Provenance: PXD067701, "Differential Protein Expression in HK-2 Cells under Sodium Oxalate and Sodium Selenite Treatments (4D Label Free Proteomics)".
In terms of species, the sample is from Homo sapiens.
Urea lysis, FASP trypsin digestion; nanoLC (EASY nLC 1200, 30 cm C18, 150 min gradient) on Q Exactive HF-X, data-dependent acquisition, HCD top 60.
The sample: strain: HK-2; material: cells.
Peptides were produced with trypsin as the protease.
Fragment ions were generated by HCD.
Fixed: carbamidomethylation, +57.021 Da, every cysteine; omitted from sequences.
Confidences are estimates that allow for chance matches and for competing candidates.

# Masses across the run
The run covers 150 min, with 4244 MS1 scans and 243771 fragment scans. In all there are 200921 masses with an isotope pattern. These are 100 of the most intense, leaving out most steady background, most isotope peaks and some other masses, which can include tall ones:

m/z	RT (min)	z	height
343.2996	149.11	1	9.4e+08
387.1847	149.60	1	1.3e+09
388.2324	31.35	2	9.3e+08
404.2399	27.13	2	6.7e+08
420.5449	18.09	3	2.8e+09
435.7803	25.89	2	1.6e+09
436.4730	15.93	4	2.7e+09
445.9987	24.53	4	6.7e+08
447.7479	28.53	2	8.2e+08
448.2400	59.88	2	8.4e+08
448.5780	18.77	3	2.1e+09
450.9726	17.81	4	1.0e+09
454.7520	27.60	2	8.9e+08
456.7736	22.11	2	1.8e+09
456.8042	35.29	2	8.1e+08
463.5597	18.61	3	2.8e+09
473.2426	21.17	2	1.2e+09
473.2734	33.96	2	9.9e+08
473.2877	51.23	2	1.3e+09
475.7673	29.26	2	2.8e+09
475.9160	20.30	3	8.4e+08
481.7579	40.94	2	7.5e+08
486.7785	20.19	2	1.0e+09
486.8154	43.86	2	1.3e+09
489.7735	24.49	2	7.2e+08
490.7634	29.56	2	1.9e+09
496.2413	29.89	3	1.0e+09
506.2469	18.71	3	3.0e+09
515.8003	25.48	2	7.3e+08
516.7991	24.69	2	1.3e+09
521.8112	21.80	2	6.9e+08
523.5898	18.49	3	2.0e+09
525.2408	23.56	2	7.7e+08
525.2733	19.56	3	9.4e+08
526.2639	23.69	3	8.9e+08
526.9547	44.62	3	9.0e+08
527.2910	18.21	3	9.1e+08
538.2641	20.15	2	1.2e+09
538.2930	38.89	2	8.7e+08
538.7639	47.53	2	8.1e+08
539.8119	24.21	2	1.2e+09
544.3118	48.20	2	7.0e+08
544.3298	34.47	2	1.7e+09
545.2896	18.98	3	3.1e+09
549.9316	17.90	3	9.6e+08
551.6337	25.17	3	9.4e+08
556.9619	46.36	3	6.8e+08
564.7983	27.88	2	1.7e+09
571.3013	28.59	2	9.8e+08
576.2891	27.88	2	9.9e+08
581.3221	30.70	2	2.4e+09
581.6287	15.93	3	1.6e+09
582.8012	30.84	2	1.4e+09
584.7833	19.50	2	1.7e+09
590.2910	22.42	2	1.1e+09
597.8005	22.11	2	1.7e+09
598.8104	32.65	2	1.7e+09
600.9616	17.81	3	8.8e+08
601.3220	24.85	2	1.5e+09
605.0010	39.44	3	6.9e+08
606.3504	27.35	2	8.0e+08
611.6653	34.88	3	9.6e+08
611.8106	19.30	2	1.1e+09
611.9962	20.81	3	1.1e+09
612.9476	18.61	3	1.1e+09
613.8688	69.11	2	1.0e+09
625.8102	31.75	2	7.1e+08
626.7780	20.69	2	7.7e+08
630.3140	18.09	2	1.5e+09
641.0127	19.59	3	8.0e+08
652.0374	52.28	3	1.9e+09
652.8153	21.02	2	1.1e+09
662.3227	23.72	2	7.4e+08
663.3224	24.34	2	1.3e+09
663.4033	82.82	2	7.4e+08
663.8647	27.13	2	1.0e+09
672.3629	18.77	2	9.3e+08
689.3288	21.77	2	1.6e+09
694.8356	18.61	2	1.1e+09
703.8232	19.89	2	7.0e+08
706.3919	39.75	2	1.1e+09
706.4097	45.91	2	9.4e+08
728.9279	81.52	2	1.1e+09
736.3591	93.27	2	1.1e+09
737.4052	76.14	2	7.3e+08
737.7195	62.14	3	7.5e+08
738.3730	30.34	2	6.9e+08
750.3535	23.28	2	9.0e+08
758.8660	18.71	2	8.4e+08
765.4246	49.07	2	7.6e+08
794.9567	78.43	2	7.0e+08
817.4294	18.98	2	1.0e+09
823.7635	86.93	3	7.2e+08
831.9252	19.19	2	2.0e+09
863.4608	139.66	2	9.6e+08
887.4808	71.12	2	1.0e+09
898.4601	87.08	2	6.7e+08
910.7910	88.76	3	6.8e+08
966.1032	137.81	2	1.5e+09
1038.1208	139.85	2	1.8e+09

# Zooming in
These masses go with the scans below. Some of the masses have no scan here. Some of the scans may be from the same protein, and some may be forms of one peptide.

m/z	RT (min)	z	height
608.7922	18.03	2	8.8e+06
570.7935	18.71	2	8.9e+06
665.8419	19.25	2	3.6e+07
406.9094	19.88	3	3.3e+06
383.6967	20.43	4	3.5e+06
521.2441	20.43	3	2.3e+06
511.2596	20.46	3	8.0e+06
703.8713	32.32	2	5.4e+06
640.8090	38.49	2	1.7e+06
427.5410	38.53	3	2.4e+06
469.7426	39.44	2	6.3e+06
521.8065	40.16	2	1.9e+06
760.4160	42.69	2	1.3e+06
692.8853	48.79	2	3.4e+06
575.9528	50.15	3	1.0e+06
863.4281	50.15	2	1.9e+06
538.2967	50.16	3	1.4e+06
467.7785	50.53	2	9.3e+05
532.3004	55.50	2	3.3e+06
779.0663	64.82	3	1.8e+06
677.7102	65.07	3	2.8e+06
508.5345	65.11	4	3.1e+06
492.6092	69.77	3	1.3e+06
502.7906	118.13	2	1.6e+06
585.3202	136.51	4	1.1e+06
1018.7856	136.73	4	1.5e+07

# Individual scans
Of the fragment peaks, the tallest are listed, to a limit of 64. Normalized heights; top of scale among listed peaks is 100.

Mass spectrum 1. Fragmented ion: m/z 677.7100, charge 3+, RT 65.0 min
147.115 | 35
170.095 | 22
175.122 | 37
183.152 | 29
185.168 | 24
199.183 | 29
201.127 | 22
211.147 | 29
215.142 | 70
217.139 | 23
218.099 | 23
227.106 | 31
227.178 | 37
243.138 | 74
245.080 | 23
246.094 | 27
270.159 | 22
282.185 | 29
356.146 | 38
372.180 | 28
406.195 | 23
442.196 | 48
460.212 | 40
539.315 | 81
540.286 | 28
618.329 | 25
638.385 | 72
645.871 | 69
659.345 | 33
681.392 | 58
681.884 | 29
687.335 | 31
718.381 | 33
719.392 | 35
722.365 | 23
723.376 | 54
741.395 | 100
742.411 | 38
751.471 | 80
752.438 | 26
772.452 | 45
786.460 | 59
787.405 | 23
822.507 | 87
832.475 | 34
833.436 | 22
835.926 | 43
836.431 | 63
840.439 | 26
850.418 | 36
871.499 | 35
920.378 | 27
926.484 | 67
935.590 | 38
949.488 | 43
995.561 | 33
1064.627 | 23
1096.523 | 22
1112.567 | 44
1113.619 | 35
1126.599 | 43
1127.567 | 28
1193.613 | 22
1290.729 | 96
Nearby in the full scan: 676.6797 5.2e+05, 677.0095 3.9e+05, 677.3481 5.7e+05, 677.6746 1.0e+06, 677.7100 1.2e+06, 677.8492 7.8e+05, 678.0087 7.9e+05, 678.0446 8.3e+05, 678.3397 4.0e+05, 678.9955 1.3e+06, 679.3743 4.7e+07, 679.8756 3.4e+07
Ions assigned: 175.12 (y1), 539.32 (y4), 270.16 (y4++), 638.39 (y5), 751.47 (y6), 822.51 (y7), 935.59 (y8), 1064.63 (y9), 1290.73 (y11), 645.87 (y11++), 681.39 (y12++), 786.46 (y14++), 245.08 (b2), 460.21 (b4), 741.40 (b7), 1096.52 (b10), 356.15 (b3-NH3), 442.20 (b4-H2O), 723.38 (b7-H2O), 949.49 (b9-H2O), 282.19 (int(PIA)), 372.18 (int(EEL))
Sequence: EDKSPIAPEELALVHNLR
P(correct): 0.99

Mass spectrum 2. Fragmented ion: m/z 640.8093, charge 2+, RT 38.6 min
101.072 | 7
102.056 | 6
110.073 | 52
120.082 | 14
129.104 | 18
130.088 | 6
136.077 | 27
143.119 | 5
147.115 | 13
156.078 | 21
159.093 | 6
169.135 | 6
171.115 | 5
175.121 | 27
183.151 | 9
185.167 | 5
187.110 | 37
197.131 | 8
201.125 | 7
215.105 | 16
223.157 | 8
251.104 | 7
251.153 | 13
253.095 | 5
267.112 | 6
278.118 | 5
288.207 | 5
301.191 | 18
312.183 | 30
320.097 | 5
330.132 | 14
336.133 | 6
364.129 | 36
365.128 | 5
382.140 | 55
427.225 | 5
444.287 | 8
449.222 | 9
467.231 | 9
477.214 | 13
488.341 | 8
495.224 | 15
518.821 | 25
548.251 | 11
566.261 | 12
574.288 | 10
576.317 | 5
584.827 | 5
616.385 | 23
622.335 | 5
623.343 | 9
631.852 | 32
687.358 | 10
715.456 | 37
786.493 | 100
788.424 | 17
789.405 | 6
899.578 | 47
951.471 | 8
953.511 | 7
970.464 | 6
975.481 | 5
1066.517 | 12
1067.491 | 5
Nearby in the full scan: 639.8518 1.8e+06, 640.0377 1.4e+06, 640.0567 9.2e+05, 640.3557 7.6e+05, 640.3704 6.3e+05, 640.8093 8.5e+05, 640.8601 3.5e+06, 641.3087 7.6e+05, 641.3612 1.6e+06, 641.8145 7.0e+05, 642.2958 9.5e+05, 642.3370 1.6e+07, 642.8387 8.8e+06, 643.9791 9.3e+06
Ions assigned: 175.12 (y1), 312.18 (y2), 687.36 (y5), 788.42 (y6), 951.47 (y7), 1066.52 (y8), 215.11 (b2), 330.13 (b3), 467.23 (y7-H2O++), 574.29 (y9-H2O++), 187.11 (a2), 110.07 (H immonium), 120.08 (F immonium), 136.08 (Y immonium)
Sequence: DVDYTLFDHR
P(correct): 0.98

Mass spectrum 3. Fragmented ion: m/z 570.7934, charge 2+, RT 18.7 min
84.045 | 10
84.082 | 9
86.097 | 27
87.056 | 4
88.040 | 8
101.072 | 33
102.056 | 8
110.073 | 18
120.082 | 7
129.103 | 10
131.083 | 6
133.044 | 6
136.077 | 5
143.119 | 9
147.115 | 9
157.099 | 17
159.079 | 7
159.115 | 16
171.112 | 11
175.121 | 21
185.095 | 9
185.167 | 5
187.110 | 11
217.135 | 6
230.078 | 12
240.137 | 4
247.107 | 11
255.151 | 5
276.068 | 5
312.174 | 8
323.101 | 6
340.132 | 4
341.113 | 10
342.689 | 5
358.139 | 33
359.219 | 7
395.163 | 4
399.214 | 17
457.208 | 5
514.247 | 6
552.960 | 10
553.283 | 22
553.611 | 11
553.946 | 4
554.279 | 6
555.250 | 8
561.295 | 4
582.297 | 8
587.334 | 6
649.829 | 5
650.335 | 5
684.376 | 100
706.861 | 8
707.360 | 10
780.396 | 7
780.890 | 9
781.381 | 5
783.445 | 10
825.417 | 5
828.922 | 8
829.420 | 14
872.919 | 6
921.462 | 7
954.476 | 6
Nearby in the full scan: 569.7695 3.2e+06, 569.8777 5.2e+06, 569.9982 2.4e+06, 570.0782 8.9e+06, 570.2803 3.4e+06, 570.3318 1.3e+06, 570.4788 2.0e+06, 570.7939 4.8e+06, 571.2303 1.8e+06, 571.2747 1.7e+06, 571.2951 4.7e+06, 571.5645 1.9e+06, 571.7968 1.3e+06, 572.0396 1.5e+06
Ions assigned: 175.12 (y1), 684.38 (y6), 342.69 (y6++), 783.45 (y7), 230.08 (b2), 358.14 (b3), 457.21 (b4), 255.15 (y2-NH3), 340.13 (b3-H2O), 341.11 (b3-NH3), 88.04 (a1), 84.05 (E-H2O immonium), 87.06 (N immonium), 101.07 (Q immonium), 102.06 (E immonium)
Sequence: DNQVPVESPR
P(correct): 0.55
Next best: something unlisted 0.45

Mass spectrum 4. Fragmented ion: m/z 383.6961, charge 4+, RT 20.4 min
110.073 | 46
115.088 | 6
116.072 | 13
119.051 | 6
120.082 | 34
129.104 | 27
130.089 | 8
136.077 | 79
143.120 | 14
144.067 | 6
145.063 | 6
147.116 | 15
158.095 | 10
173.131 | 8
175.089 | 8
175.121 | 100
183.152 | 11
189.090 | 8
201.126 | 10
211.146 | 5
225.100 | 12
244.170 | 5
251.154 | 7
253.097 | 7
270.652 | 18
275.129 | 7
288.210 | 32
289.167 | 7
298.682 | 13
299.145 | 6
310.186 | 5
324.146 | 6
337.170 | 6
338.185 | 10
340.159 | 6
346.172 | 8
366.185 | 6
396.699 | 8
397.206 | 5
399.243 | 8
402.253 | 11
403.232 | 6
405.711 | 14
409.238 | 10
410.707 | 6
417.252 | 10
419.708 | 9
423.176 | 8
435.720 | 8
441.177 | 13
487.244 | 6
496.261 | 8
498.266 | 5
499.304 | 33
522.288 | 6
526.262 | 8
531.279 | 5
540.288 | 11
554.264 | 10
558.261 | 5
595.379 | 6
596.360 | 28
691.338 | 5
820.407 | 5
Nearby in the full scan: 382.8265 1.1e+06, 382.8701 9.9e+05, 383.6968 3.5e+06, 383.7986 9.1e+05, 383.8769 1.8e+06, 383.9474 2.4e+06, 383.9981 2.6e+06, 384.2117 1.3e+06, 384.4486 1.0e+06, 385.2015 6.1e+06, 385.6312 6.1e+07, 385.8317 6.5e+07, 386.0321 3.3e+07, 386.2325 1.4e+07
Ions assigned: 175.12 (y1), 526.26 (y4), 337.17 (y5++), 820.41 (y6), 410.71 (y6++), 158.10 (y1-NH3), 120.08 (F immonium), 136.08 (Y immonium)
Sequence: TIPIDGDFFSYTR
P(correct): 0.90
Apparently also in the isolation window: DTSHIPPLNR, charge 3, m/z 383.88; its peaks: 289.17 (y2), 441.18 (b4), 499.30 (y4), 554.26 (b5), 596.36 (y5)

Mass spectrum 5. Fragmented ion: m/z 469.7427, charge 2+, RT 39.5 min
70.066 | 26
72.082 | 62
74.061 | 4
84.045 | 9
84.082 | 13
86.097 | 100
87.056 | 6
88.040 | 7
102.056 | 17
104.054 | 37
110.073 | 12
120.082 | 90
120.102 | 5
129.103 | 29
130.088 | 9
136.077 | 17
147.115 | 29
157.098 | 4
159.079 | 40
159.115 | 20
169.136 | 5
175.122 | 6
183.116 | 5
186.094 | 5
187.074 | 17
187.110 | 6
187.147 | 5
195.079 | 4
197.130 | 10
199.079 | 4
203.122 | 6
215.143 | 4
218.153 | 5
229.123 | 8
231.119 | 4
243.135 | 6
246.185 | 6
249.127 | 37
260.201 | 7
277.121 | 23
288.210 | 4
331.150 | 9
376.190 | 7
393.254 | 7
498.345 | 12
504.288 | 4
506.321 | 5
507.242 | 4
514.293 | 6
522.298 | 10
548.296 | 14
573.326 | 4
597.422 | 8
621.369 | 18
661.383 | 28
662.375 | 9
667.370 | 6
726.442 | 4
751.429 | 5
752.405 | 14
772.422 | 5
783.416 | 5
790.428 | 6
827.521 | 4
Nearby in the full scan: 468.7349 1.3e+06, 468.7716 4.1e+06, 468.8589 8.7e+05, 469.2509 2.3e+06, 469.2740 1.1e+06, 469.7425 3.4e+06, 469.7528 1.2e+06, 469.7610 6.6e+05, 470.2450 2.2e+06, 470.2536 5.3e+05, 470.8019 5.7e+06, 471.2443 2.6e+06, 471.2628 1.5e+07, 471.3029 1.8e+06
Ions assigned: 147.12 (y1), 246.19 (y2), 393.25 (y3), 522.30 (y4), 621.37 (y5), 752.41 (y6), 187.07 (b2), 129.10 (y1-H2O), 130.09 (y1-NH3), 504.29 (y4-H2O), 88.04 (a1), 159.08 (a2), 376.19 (int(VEF)), 72.08 (V immonium), 84.05 (E-H2O immonium), 84.08 (K-NH3 immonium), 102.06 (E immonium), 104.05 (M immonium), 120.08 (F immonium)
Sequence: DAMVEFVK
P(correct): 0.99

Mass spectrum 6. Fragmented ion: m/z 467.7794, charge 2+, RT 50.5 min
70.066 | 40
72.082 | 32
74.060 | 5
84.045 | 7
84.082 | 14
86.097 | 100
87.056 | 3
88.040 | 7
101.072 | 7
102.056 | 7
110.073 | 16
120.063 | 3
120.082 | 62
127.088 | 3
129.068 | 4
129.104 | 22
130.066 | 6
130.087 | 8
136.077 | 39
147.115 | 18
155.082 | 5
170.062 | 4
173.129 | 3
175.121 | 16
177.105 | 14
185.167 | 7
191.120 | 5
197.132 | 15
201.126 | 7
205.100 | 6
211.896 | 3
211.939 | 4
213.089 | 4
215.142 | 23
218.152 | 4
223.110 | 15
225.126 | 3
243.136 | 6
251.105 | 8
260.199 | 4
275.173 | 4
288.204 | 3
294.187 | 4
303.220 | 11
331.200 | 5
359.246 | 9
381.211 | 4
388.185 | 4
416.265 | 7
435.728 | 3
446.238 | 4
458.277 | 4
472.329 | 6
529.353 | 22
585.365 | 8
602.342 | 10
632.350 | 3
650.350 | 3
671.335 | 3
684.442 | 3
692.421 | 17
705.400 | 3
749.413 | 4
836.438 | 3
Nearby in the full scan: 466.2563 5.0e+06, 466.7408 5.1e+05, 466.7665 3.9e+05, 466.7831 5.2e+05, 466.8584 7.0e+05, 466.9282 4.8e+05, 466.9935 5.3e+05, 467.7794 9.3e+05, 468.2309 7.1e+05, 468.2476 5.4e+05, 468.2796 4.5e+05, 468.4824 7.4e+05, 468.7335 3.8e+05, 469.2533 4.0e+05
Ions assigned: 175.12 (y1), 288.20 (y2), 359.25 (y3), 472.33 (y4), 529.35 (y5), 692.42 (y6), 243.14 (b2), 225.13 (b2-H2O), 388.19 (b3-H2O), 102.06 (a1), 215.14 (a2), 84.05 (E-H2O immonium), 86.10 (L/I immonium), 136.08 (Y immonium)
Sequence: ELYGLALR
P(correct): 0.99

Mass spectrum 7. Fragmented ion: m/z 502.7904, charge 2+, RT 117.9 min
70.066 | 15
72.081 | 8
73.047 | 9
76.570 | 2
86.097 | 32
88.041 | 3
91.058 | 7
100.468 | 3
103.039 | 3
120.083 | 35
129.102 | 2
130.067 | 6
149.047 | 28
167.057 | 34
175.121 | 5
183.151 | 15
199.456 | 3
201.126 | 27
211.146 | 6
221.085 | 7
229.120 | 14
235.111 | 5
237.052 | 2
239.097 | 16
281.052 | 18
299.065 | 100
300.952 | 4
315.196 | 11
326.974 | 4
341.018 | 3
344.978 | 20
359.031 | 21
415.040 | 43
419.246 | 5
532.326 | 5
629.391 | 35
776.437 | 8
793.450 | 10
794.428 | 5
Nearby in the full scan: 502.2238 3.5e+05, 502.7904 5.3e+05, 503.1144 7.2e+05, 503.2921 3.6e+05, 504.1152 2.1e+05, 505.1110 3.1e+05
Ions assigned: 175.12 (y1), 419.25 (y3), 532.33 (y4), 629.39 (y5), 315.20 (y5++), 776.44 (y6), 229.12 (b2), 88.04 (a1), 201.13 (a2), 70.07 (P immonium), 86.10 (L/I immonium), 120.08 (F immonium)
Sequence: DLFPILMR
P(correct): 0.98

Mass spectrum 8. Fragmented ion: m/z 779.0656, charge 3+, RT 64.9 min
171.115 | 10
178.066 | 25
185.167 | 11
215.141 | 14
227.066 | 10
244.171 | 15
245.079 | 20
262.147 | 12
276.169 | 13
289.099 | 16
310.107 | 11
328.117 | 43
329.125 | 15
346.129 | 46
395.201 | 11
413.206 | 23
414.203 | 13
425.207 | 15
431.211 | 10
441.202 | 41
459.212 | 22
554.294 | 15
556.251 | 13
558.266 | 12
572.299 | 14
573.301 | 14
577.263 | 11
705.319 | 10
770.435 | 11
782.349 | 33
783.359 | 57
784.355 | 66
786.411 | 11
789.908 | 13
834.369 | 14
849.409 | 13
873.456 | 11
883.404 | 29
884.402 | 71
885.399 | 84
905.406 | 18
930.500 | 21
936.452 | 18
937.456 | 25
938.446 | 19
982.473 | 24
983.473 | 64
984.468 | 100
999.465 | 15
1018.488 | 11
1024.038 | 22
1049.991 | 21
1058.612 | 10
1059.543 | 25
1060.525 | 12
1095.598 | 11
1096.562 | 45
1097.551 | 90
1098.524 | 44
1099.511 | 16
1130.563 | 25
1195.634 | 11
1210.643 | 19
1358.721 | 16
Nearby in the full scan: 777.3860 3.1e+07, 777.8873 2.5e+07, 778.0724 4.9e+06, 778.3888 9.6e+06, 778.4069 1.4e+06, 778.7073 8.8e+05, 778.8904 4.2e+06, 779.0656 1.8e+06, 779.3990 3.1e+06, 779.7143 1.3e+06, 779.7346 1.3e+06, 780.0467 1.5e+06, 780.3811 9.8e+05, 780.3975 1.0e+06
Ions assigned: 1195.63 (y10), 1358.72 (y11), 1024.04 (y17++), 289.10 (b2)
Sequence: CQSFNQLVYHQNEIVQSLK
P(correct): 0.60
Next best: something unlisted 0.40

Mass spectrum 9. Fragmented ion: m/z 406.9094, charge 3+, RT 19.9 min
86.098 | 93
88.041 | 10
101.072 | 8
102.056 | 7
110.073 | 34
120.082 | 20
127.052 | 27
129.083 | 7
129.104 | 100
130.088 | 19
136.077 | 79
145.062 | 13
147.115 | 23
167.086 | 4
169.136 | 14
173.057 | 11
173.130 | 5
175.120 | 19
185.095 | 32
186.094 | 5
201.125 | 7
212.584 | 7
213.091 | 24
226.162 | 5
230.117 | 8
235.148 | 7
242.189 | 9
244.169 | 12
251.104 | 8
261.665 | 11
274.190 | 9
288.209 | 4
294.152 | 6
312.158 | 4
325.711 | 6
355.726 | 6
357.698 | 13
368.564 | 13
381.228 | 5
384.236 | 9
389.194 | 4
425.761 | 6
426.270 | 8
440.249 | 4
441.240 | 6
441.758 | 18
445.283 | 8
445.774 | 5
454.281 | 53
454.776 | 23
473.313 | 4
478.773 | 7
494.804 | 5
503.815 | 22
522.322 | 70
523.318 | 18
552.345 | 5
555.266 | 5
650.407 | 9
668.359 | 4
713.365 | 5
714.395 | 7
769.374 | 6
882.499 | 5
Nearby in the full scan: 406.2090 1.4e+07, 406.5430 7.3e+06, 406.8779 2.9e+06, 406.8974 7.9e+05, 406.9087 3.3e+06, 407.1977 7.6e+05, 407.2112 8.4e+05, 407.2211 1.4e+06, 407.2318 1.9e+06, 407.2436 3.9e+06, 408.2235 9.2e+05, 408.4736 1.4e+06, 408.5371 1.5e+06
Ions assigned: 175.12 (y1), 288.21 (y2), 522.32 (y4), 261.67 (y4++), 650.41 (y5), 325.71 (y5++), 425.76 (y7++), 454.28 (y8++), 503.82 (y9++), 552.35 (y10++), 368.56 (y10+++), 213.09 (b2), 312.16 (b3), 445.28 (y8-H2O++), 445.77 (y8-NH3++), 494.80 (y9-H2O++), 294.15 (b3-H2O), 88.04 (a1), 185.10 (a2), 86.10 (L/I immonium), 110.07 (H immonium)
Sequence: DPVGSLKPHLR
P(correct): 0.99

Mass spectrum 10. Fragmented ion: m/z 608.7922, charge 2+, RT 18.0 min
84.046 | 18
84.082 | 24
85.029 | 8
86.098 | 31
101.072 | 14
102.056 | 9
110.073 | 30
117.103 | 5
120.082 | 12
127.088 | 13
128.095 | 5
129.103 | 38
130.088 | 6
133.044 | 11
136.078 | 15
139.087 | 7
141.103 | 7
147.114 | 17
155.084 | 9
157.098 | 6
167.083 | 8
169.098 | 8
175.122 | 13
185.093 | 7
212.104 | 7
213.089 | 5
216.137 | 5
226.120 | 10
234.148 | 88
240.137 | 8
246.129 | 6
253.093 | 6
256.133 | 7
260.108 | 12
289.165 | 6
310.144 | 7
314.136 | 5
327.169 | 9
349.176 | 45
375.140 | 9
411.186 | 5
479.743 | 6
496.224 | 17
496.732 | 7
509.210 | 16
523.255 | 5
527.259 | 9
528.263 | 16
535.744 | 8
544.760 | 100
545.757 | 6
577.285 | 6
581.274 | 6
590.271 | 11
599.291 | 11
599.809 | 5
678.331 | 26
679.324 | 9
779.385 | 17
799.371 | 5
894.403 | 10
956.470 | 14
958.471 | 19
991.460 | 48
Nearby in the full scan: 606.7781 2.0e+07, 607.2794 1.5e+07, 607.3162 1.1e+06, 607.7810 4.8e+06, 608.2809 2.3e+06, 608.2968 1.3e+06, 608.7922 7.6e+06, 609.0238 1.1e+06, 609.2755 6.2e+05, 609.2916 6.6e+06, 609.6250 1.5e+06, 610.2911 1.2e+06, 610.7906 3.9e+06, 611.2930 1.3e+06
Ions assigned: 175.12 (y1), 289.17 (y3), 581.27 (y5), 678.33 (y6), 779.39 (y7), 894.40 (y8), 991.46 (y9), 544.76 (y10++), 226.12 (b3), 799.37 (b8), 101.07 (a2), 310.14 (int(PPD)), 314.14 (int(PDT)), 84.05 (E-H2O immonium), 102.06 (E immonium), 136.08 (Y immonium)
Sequence: AGPPDTPYEGGR
P(correct): 0.99

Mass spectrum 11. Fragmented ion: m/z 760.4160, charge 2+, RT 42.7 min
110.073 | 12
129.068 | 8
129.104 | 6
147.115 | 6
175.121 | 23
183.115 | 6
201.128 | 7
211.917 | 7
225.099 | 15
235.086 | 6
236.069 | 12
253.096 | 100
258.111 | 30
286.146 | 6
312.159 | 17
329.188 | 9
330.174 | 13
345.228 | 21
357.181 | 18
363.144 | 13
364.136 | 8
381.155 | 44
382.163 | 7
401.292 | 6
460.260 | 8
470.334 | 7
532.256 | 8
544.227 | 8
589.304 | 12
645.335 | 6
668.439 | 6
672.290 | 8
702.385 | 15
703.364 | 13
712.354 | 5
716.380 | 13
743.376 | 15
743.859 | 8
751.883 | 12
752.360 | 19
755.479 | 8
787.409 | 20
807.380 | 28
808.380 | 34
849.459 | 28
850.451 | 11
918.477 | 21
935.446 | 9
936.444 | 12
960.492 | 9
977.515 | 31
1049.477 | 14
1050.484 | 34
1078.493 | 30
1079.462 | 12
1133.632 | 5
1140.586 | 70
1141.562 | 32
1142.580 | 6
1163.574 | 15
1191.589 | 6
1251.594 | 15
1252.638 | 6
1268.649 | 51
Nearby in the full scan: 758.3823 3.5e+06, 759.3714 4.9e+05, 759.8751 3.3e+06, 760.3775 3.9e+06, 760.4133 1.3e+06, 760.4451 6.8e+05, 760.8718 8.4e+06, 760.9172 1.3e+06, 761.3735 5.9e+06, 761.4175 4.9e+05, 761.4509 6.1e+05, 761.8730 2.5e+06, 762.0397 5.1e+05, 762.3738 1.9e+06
Ions assigned: 147.12 (y1), 470.33 (y4), 668.44 (y6), 755.48 (y7), 1133.63 (y10), 1050.48 (b10), 129.10 (y1-H2O), 751.88 (precursor-NH3++)
Sequence: LGSESQYSPTPLLK
P(correct): 0.90
Apparently also in the isolation window: DHQYQFLEDAVR, charge 2, m/z 760.87; its peaks: 175.12 (y1), 253.10 (b2), 345.23 (y3), 381.16 (b3), 460.26 (y4), 589.30 (y5), 702.39 (y6), 849.46 (y7), 977.52 (y8), 1140.59 (y9)

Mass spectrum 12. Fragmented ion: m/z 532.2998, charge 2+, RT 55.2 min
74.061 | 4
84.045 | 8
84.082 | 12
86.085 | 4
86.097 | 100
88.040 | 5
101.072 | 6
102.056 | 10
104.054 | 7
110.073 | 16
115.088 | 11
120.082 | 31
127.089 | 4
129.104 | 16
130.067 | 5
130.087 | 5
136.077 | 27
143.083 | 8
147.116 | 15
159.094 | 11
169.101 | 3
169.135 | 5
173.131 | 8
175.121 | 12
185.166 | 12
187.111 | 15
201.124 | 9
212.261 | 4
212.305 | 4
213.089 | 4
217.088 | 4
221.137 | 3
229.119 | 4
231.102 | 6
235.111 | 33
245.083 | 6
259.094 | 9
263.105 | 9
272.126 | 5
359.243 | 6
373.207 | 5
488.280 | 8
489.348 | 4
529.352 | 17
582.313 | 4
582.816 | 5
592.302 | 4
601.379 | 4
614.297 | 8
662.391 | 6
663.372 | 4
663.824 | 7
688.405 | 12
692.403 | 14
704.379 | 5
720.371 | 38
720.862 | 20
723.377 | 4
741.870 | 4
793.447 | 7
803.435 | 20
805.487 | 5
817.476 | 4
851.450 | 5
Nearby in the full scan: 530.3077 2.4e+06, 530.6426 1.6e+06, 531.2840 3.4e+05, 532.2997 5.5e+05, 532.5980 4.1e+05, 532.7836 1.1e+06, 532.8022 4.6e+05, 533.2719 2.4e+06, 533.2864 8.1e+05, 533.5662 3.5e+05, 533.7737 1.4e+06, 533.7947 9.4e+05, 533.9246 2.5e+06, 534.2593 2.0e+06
Relative to scan 6, this peptide measures about 129.04 Da heavier. Shared peaks include that scan's y1, y3 and y5.
Ions assigned: 175.12 (y1), 359.24 (y3), 529.35 (y5), 692.40 (y6), 805.49 (y7), 259.09 (b2), 102.06 (a1), 231.10 (a2), 84.05 (E-H2O immonium), 86.10 (L/I immonium), 136.08 (Y immonium)
Sequence: EELYGLALR
P(correct): 0.65
Next best: something unlisted 0.35

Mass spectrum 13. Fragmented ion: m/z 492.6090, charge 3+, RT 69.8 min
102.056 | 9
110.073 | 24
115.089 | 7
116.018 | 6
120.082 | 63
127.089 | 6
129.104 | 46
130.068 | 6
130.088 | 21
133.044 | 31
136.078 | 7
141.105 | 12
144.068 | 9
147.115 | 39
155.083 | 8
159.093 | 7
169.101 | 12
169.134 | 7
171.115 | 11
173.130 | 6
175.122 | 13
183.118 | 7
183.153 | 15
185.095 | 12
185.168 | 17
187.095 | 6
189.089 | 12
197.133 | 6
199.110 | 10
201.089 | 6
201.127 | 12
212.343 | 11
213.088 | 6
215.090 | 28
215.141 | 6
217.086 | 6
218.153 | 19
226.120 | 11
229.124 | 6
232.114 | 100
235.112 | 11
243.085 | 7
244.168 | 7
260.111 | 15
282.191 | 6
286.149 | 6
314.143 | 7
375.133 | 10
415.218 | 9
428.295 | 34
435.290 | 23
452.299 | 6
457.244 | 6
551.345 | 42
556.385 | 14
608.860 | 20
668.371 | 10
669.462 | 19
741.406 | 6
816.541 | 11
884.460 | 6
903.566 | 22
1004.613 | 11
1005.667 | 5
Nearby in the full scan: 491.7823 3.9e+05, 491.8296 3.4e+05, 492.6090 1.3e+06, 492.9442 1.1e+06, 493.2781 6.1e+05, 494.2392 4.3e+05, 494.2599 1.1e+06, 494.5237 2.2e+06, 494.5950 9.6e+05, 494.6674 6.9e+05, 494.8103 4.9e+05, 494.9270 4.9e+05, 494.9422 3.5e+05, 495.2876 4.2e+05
Ions assigned: 147.12 (y1), 218.15 (y2), 428.30 (y4), 556.39 (y5), 669.46 (y6), 816.54 (y7), 903.57 (y8), 452.30 (y8++), 1004.61 (y9), 551.35 (y10++), 608.86 (y11++), 260.11 (b2), 375.13 (b3), 129.10 (y1-H2O), 130.09 (y1-NH3), 201.13 (y2-NH3), 133.04 (a1), 232.11 (a2), 171.12 (int(PT-CO)), 185.10 (int(DP-CO)), 189.09 (int(TS)), 199.11 (int(PT)), 213.09 (int(DP)), 235.11 (int(SF)), 120.08 (F immonium)
Sequence: CVDPTSFLKPIAK
P(correct): 0.99

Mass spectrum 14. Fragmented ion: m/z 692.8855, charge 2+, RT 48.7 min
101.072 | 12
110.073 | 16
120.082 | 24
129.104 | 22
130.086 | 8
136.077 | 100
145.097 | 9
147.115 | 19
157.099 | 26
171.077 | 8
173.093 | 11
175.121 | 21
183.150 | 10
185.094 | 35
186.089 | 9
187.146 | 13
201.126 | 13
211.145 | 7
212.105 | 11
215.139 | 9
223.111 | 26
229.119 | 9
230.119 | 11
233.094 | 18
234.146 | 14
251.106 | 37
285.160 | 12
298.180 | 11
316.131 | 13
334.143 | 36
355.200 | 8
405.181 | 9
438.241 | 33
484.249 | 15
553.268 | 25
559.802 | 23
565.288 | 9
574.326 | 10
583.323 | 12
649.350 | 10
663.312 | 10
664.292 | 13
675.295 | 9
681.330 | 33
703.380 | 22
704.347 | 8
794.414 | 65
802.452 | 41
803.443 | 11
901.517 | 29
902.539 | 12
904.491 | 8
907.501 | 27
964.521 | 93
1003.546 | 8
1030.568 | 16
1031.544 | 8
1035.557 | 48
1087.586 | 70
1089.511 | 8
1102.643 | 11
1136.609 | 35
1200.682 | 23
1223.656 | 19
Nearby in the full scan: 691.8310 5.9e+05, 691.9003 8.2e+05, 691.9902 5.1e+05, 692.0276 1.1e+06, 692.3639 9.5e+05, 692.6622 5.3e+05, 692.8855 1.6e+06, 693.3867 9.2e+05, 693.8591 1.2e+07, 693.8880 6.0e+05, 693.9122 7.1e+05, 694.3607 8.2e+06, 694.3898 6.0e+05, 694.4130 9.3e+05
Ions assigned: 175.12 (y1), 574.33 (y5), 703.38 (y6), 802.45 (y7), 901.52 (y8), 1030.57 (y9), 1087.59 (y10), 1200.68 (y11), 185.09 (b2), 298.18 (b3), 355.20 (b4), 484.25 (b5), 583.32 (b6), 157.10 (a2), 101.07 (Q immonium)
Sequence: SPLGEVVEQGITR
P(correct): 0.99

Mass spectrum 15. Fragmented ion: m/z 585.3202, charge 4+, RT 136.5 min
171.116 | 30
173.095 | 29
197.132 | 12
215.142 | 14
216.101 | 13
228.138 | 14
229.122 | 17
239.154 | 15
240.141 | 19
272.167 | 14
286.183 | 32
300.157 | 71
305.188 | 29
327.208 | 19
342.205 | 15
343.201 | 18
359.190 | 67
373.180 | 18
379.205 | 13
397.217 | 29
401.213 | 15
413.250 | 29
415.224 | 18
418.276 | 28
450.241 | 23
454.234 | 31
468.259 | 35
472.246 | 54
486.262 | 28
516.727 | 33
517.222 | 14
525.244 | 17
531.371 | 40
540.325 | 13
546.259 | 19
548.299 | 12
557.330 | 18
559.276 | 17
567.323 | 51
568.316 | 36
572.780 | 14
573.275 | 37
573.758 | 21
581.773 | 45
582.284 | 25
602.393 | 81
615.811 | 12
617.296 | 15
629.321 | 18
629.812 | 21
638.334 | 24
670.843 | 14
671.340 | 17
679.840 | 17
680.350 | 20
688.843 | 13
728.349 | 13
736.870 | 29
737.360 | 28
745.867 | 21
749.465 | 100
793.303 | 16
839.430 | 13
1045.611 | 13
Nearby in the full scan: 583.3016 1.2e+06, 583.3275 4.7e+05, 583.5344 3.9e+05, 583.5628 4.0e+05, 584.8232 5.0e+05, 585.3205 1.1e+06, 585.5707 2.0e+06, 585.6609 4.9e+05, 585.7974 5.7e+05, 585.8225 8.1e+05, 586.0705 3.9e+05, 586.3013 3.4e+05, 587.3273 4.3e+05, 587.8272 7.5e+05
Ions assigned: 305.19 (y3), 602.39 (y6), 749.47 (y7), 548.30 (b5), 581.77 (b10++), 688.84 (b12++), 745.87 (b13++), 1045.61 (y10-H2O), 239.15 (b2-H2O), 679.84 (b12-H2O++)
Sequence: QKPGHPECDILTNVFAILSAK
P(correct): 0.90

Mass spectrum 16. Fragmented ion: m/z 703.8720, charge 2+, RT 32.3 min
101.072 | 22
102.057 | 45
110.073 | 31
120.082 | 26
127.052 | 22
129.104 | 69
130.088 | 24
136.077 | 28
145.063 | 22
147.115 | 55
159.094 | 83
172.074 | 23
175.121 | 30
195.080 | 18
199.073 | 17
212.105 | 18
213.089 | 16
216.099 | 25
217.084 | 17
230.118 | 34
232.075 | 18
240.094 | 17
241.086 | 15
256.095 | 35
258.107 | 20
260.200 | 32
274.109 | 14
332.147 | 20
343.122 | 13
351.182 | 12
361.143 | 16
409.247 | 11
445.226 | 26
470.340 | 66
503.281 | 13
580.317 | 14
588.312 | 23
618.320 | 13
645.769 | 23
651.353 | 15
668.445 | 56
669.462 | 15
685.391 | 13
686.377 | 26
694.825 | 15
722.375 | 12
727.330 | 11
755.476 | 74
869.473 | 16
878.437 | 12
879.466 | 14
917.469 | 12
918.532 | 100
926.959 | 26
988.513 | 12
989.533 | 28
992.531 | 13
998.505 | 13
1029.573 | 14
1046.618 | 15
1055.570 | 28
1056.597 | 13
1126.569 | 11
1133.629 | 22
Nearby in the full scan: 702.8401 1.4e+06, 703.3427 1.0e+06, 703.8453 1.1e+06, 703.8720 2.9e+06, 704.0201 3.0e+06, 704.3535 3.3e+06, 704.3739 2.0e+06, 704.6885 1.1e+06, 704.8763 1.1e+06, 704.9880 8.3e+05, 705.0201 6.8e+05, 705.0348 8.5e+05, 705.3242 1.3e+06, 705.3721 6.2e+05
Relative to scan 11, this peptide measures about 113.09 Da lighter. The peaks in common include scan 11's y1, y4, y6, y7 and y10.
Ions assigned: 147.12 (y1), 260.20 (y2), 470.34 (y4), 668.45 (y6), 755.48 (y7), 918.53 (y8), 1046.62 (y9), 1133.63 (y10), 145.06 (b2), 274.11 (b3), 361.14 (b4), 129.10 (y1-H2O), 130.09 (y1-NH3), 1029.57 (y9-NH3), 127.05 (b2-H2O), 256.10 (b3-H2O), 101.07 (Q immonium), 102.06 (E immonium), 136.08 (Y immonium)
Sequence: GSESQYSPTPLLK
P(correct): 0.99

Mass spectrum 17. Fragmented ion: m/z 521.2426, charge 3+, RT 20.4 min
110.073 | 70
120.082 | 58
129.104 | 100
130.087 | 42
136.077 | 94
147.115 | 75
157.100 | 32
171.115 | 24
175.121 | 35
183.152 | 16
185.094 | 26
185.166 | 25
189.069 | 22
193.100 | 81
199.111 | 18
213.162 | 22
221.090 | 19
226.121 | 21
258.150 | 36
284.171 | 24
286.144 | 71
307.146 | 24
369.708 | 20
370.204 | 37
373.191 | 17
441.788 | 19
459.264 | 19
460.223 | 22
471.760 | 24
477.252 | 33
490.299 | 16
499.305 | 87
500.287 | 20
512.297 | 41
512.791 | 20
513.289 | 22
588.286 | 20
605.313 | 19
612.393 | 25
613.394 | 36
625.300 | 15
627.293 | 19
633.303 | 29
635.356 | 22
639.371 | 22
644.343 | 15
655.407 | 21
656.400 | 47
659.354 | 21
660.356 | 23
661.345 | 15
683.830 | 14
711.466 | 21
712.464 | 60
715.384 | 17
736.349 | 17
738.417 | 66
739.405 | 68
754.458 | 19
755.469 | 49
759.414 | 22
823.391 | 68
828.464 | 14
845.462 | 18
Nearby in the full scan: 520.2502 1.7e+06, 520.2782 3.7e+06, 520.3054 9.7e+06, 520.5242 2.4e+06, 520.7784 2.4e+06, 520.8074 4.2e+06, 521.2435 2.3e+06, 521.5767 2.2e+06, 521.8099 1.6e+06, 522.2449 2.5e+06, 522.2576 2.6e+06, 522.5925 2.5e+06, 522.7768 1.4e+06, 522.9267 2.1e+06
Ions assigned: 147.12 (y1), 284.17 (y2), 633.30 (y5), 185.09 (b2), 460.22 (b4), 129.10 (y1-H2O), 130.09 (y1-NH3), 157.10 (a2), 110.07 (H immonium), 120.08 (F immonium)
Sequence: SPQFPNEEDSFHK
P(correct): 0.70
Next best: something unlisted 0.30

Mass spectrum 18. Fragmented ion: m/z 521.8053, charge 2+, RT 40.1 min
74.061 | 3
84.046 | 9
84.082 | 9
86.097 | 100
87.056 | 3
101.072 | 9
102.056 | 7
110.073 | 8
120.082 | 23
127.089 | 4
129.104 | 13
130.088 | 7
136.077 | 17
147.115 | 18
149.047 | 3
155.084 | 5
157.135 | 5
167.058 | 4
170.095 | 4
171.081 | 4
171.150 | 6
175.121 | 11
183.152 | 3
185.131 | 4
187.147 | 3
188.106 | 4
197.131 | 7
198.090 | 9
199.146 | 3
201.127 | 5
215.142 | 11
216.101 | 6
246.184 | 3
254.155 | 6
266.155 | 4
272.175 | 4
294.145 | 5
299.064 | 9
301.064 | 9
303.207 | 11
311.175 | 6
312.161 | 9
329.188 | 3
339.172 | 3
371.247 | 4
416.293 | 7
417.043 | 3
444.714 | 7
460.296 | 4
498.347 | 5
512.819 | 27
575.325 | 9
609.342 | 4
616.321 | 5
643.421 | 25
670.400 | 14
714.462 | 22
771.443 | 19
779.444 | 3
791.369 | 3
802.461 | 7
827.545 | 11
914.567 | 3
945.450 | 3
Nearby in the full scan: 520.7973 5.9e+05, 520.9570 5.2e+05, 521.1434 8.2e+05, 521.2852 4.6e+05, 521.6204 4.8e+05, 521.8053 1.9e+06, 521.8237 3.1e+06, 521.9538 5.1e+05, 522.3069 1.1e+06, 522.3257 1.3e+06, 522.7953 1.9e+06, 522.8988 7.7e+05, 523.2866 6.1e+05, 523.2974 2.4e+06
Ions assigned: 175.12 (y1), 272.18 (y2), 498.35 (y4), 670.40 (y6), 771.44 (y7), 254.16 (b3-H2O), 74.06 (T immonium), 86.10 (L/I immonium)
Sequence: GTITGDILPR
P(correct): 0.80
Next best: something unlisted 0.20

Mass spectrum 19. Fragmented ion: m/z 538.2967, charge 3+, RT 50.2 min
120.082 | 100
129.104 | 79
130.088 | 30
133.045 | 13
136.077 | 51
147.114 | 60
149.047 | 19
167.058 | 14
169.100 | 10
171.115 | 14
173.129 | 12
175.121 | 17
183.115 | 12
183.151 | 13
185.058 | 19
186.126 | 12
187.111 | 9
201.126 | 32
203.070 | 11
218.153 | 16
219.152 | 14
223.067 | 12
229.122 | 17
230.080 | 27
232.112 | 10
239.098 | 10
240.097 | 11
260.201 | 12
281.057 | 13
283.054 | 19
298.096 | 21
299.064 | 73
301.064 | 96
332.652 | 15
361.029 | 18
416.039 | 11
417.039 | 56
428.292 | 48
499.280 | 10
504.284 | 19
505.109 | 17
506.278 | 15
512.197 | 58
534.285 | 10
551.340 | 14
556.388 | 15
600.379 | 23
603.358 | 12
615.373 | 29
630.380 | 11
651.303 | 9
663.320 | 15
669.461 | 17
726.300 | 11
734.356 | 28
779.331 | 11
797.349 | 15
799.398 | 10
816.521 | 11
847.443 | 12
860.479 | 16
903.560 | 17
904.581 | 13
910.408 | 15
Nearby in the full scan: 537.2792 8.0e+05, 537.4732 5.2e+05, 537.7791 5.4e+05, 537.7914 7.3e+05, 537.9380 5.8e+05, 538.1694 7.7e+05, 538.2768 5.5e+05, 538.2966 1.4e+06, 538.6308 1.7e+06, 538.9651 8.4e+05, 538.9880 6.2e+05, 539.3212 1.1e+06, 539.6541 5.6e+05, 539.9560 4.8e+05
Compared with scan 13, this peptide measures about 137.06 Da heavier. The peaks in common include scan 13's y1, y2, y4, y5, y6, y8 and y10++. Moved by the same mass: that scan's b3 to 512.20 (b4 here).
Ions assigned: 147.11 (y1), 218.15 (y2), 428.29 (y4), 556.39 (y5), 669.46 (y6), 903.56 (y8), 551.34 (y10++), 298.10 (b2), 512.20 (b4), 129.10 (y1-H2O), 130.09 (y1-NH3), 201.13 (y2-NH3), 779.33 (b7-H2O), 120.08 (F immonium), 133.05 (C(cam) immonium)
Sequence: HCVDPTSFLKPIAK
P(correct): 0.99

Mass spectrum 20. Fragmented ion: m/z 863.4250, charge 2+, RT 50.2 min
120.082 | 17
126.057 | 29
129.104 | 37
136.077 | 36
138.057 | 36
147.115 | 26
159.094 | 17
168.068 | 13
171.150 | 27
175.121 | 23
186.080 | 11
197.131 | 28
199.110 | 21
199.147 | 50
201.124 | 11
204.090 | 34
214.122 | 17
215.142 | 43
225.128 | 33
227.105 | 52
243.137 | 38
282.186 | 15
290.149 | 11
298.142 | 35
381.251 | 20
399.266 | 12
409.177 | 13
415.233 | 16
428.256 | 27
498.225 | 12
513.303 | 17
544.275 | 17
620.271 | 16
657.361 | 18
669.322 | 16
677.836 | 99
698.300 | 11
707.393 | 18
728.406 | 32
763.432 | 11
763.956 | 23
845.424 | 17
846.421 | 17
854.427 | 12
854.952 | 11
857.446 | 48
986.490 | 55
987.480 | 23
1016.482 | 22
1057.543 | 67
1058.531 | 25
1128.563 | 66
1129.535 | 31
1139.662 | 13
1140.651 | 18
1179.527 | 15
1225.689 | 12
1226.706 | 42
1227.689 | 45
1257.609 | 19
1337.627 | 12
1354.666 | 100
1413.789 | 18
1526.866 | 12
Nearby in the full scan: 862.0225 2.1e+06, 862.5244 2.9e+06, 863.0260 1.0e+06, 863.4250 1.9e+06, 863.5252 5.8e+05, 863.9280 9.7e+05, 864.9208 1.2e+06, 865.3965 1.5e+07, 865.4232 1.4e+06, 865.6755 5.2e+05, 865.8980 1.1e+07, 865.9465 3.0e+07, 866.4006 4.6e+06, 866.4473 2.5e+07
Ions assigned: 147.12 (y1), 415.23 (y4), 544.28 (y5), 657.36 (y6), 728.41 (y7), 857.45 (y8), 986.49 (y9), 1128.56 (y11), 1257.61 (y12), 1354.67 (y13), 677.84 (y13++), 243.14 (b2), 129.10 (y1-H2O), 1337.63 (y13-NH3), 669.32 (y13-NH3++), 225.13 (b2-H2O), 215.14 (a2), 854.43 (precursor-H2O++), 298.14 (int(PEA)), 498.23 (int(PEAAE))
Sequence: ELEPEAAEEALENGPK
P(correct): 0.99

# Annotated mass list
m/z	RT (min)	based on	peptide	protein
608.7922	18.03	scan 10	AGPPDTPYEGGR	UBE2K
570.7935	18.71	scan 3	DNQVPVESPR (uncertain)	DAP3, if the peptide is right
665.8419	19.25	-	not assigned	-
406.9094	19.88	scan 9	DPVGSLKPHLR	JUN
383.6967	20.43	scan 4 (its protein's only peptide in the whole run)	TIPIDGDFFSYTR	ALDH2 (rests on one peptide)
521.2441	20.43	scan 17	SPQFPNEEDSFHK (uncertain)	EIF2B2, if the peptide is right
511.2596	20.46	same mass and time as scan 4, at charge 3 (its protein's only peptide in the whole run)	TIPIDGDFFSYTR	ALDH2 (rests on one peptide)
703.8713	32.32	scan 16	GSESQYSPTPLLK	UTP20
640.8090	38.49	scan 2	DVDYTLFDHR	UBLCP1
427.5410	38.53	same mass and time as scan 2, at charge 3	DVDYTLFDHR	UBLCP1
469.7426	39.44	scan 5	DAMVEFVK	ACBD3
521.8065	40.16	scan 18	GTITGDILPR (uncertain)	UTP20, if the peptide is right
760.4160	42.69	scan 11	LGSESQYSPTPLLK	UTP20
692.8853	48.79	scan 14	SPLGEVVEQGITR	DAP3
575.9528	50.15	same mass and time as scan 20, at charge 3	ELEPEAAEEALENGPK	ACBD3
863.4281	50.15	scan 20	ELEPEAAEEALENGPK	ACBD3
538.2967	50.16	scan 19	HCVDPTSFLKPIAK	UTP20
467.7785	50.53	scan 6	ELYGLALR	ACBD3
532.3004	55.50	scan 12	EELYGLALR (uncertain)	ACBD3, if the peptide is right
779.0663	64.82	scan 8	CQSFNQLVYHQNEIVQSLK (uncertain)	UTP20, if the peptide is right
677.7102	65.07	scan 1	EDKSPIAPEELALVHNLR	DAP3
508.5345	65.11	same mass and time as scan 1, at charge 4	EDKSPIAPEELALVHNLR	DAP3
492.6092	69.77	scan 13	CVDPTSFLKPIAK	UTP20
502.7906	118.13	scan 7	DLFPILMR	UTP20
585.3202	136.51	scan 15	QKPGHPECDILTNVFAILSAK	UTP20
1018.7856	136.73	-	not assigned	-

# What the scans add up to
- Scans 1 and 14: 2 peptides of Small ribosomal subunit protein mS29 (DAP3, P51398). These scans cover residues 220-232 and 277-294 of its 398 residues. Scan 3 may belong here too.
- Scans 5, 6 and 20: 3 peptides of Golgi resident protein GCP60 (ACBD3, Q9H3P7). These scans cover residues 85-92, 156-163 and 348-363 of its 528 residues. Scan 12 may belong here too.
- Scans 7, 11, 13, 15, 16 and 19: 6 peptides of Small subunit processome component 20 homolog (UTP20, O75691). These scans cover residues 1007-1014, 1191-1204, 1222-1242 and 1383-1396 of its 2785 residues. Scans 8 and 18 may belong here too.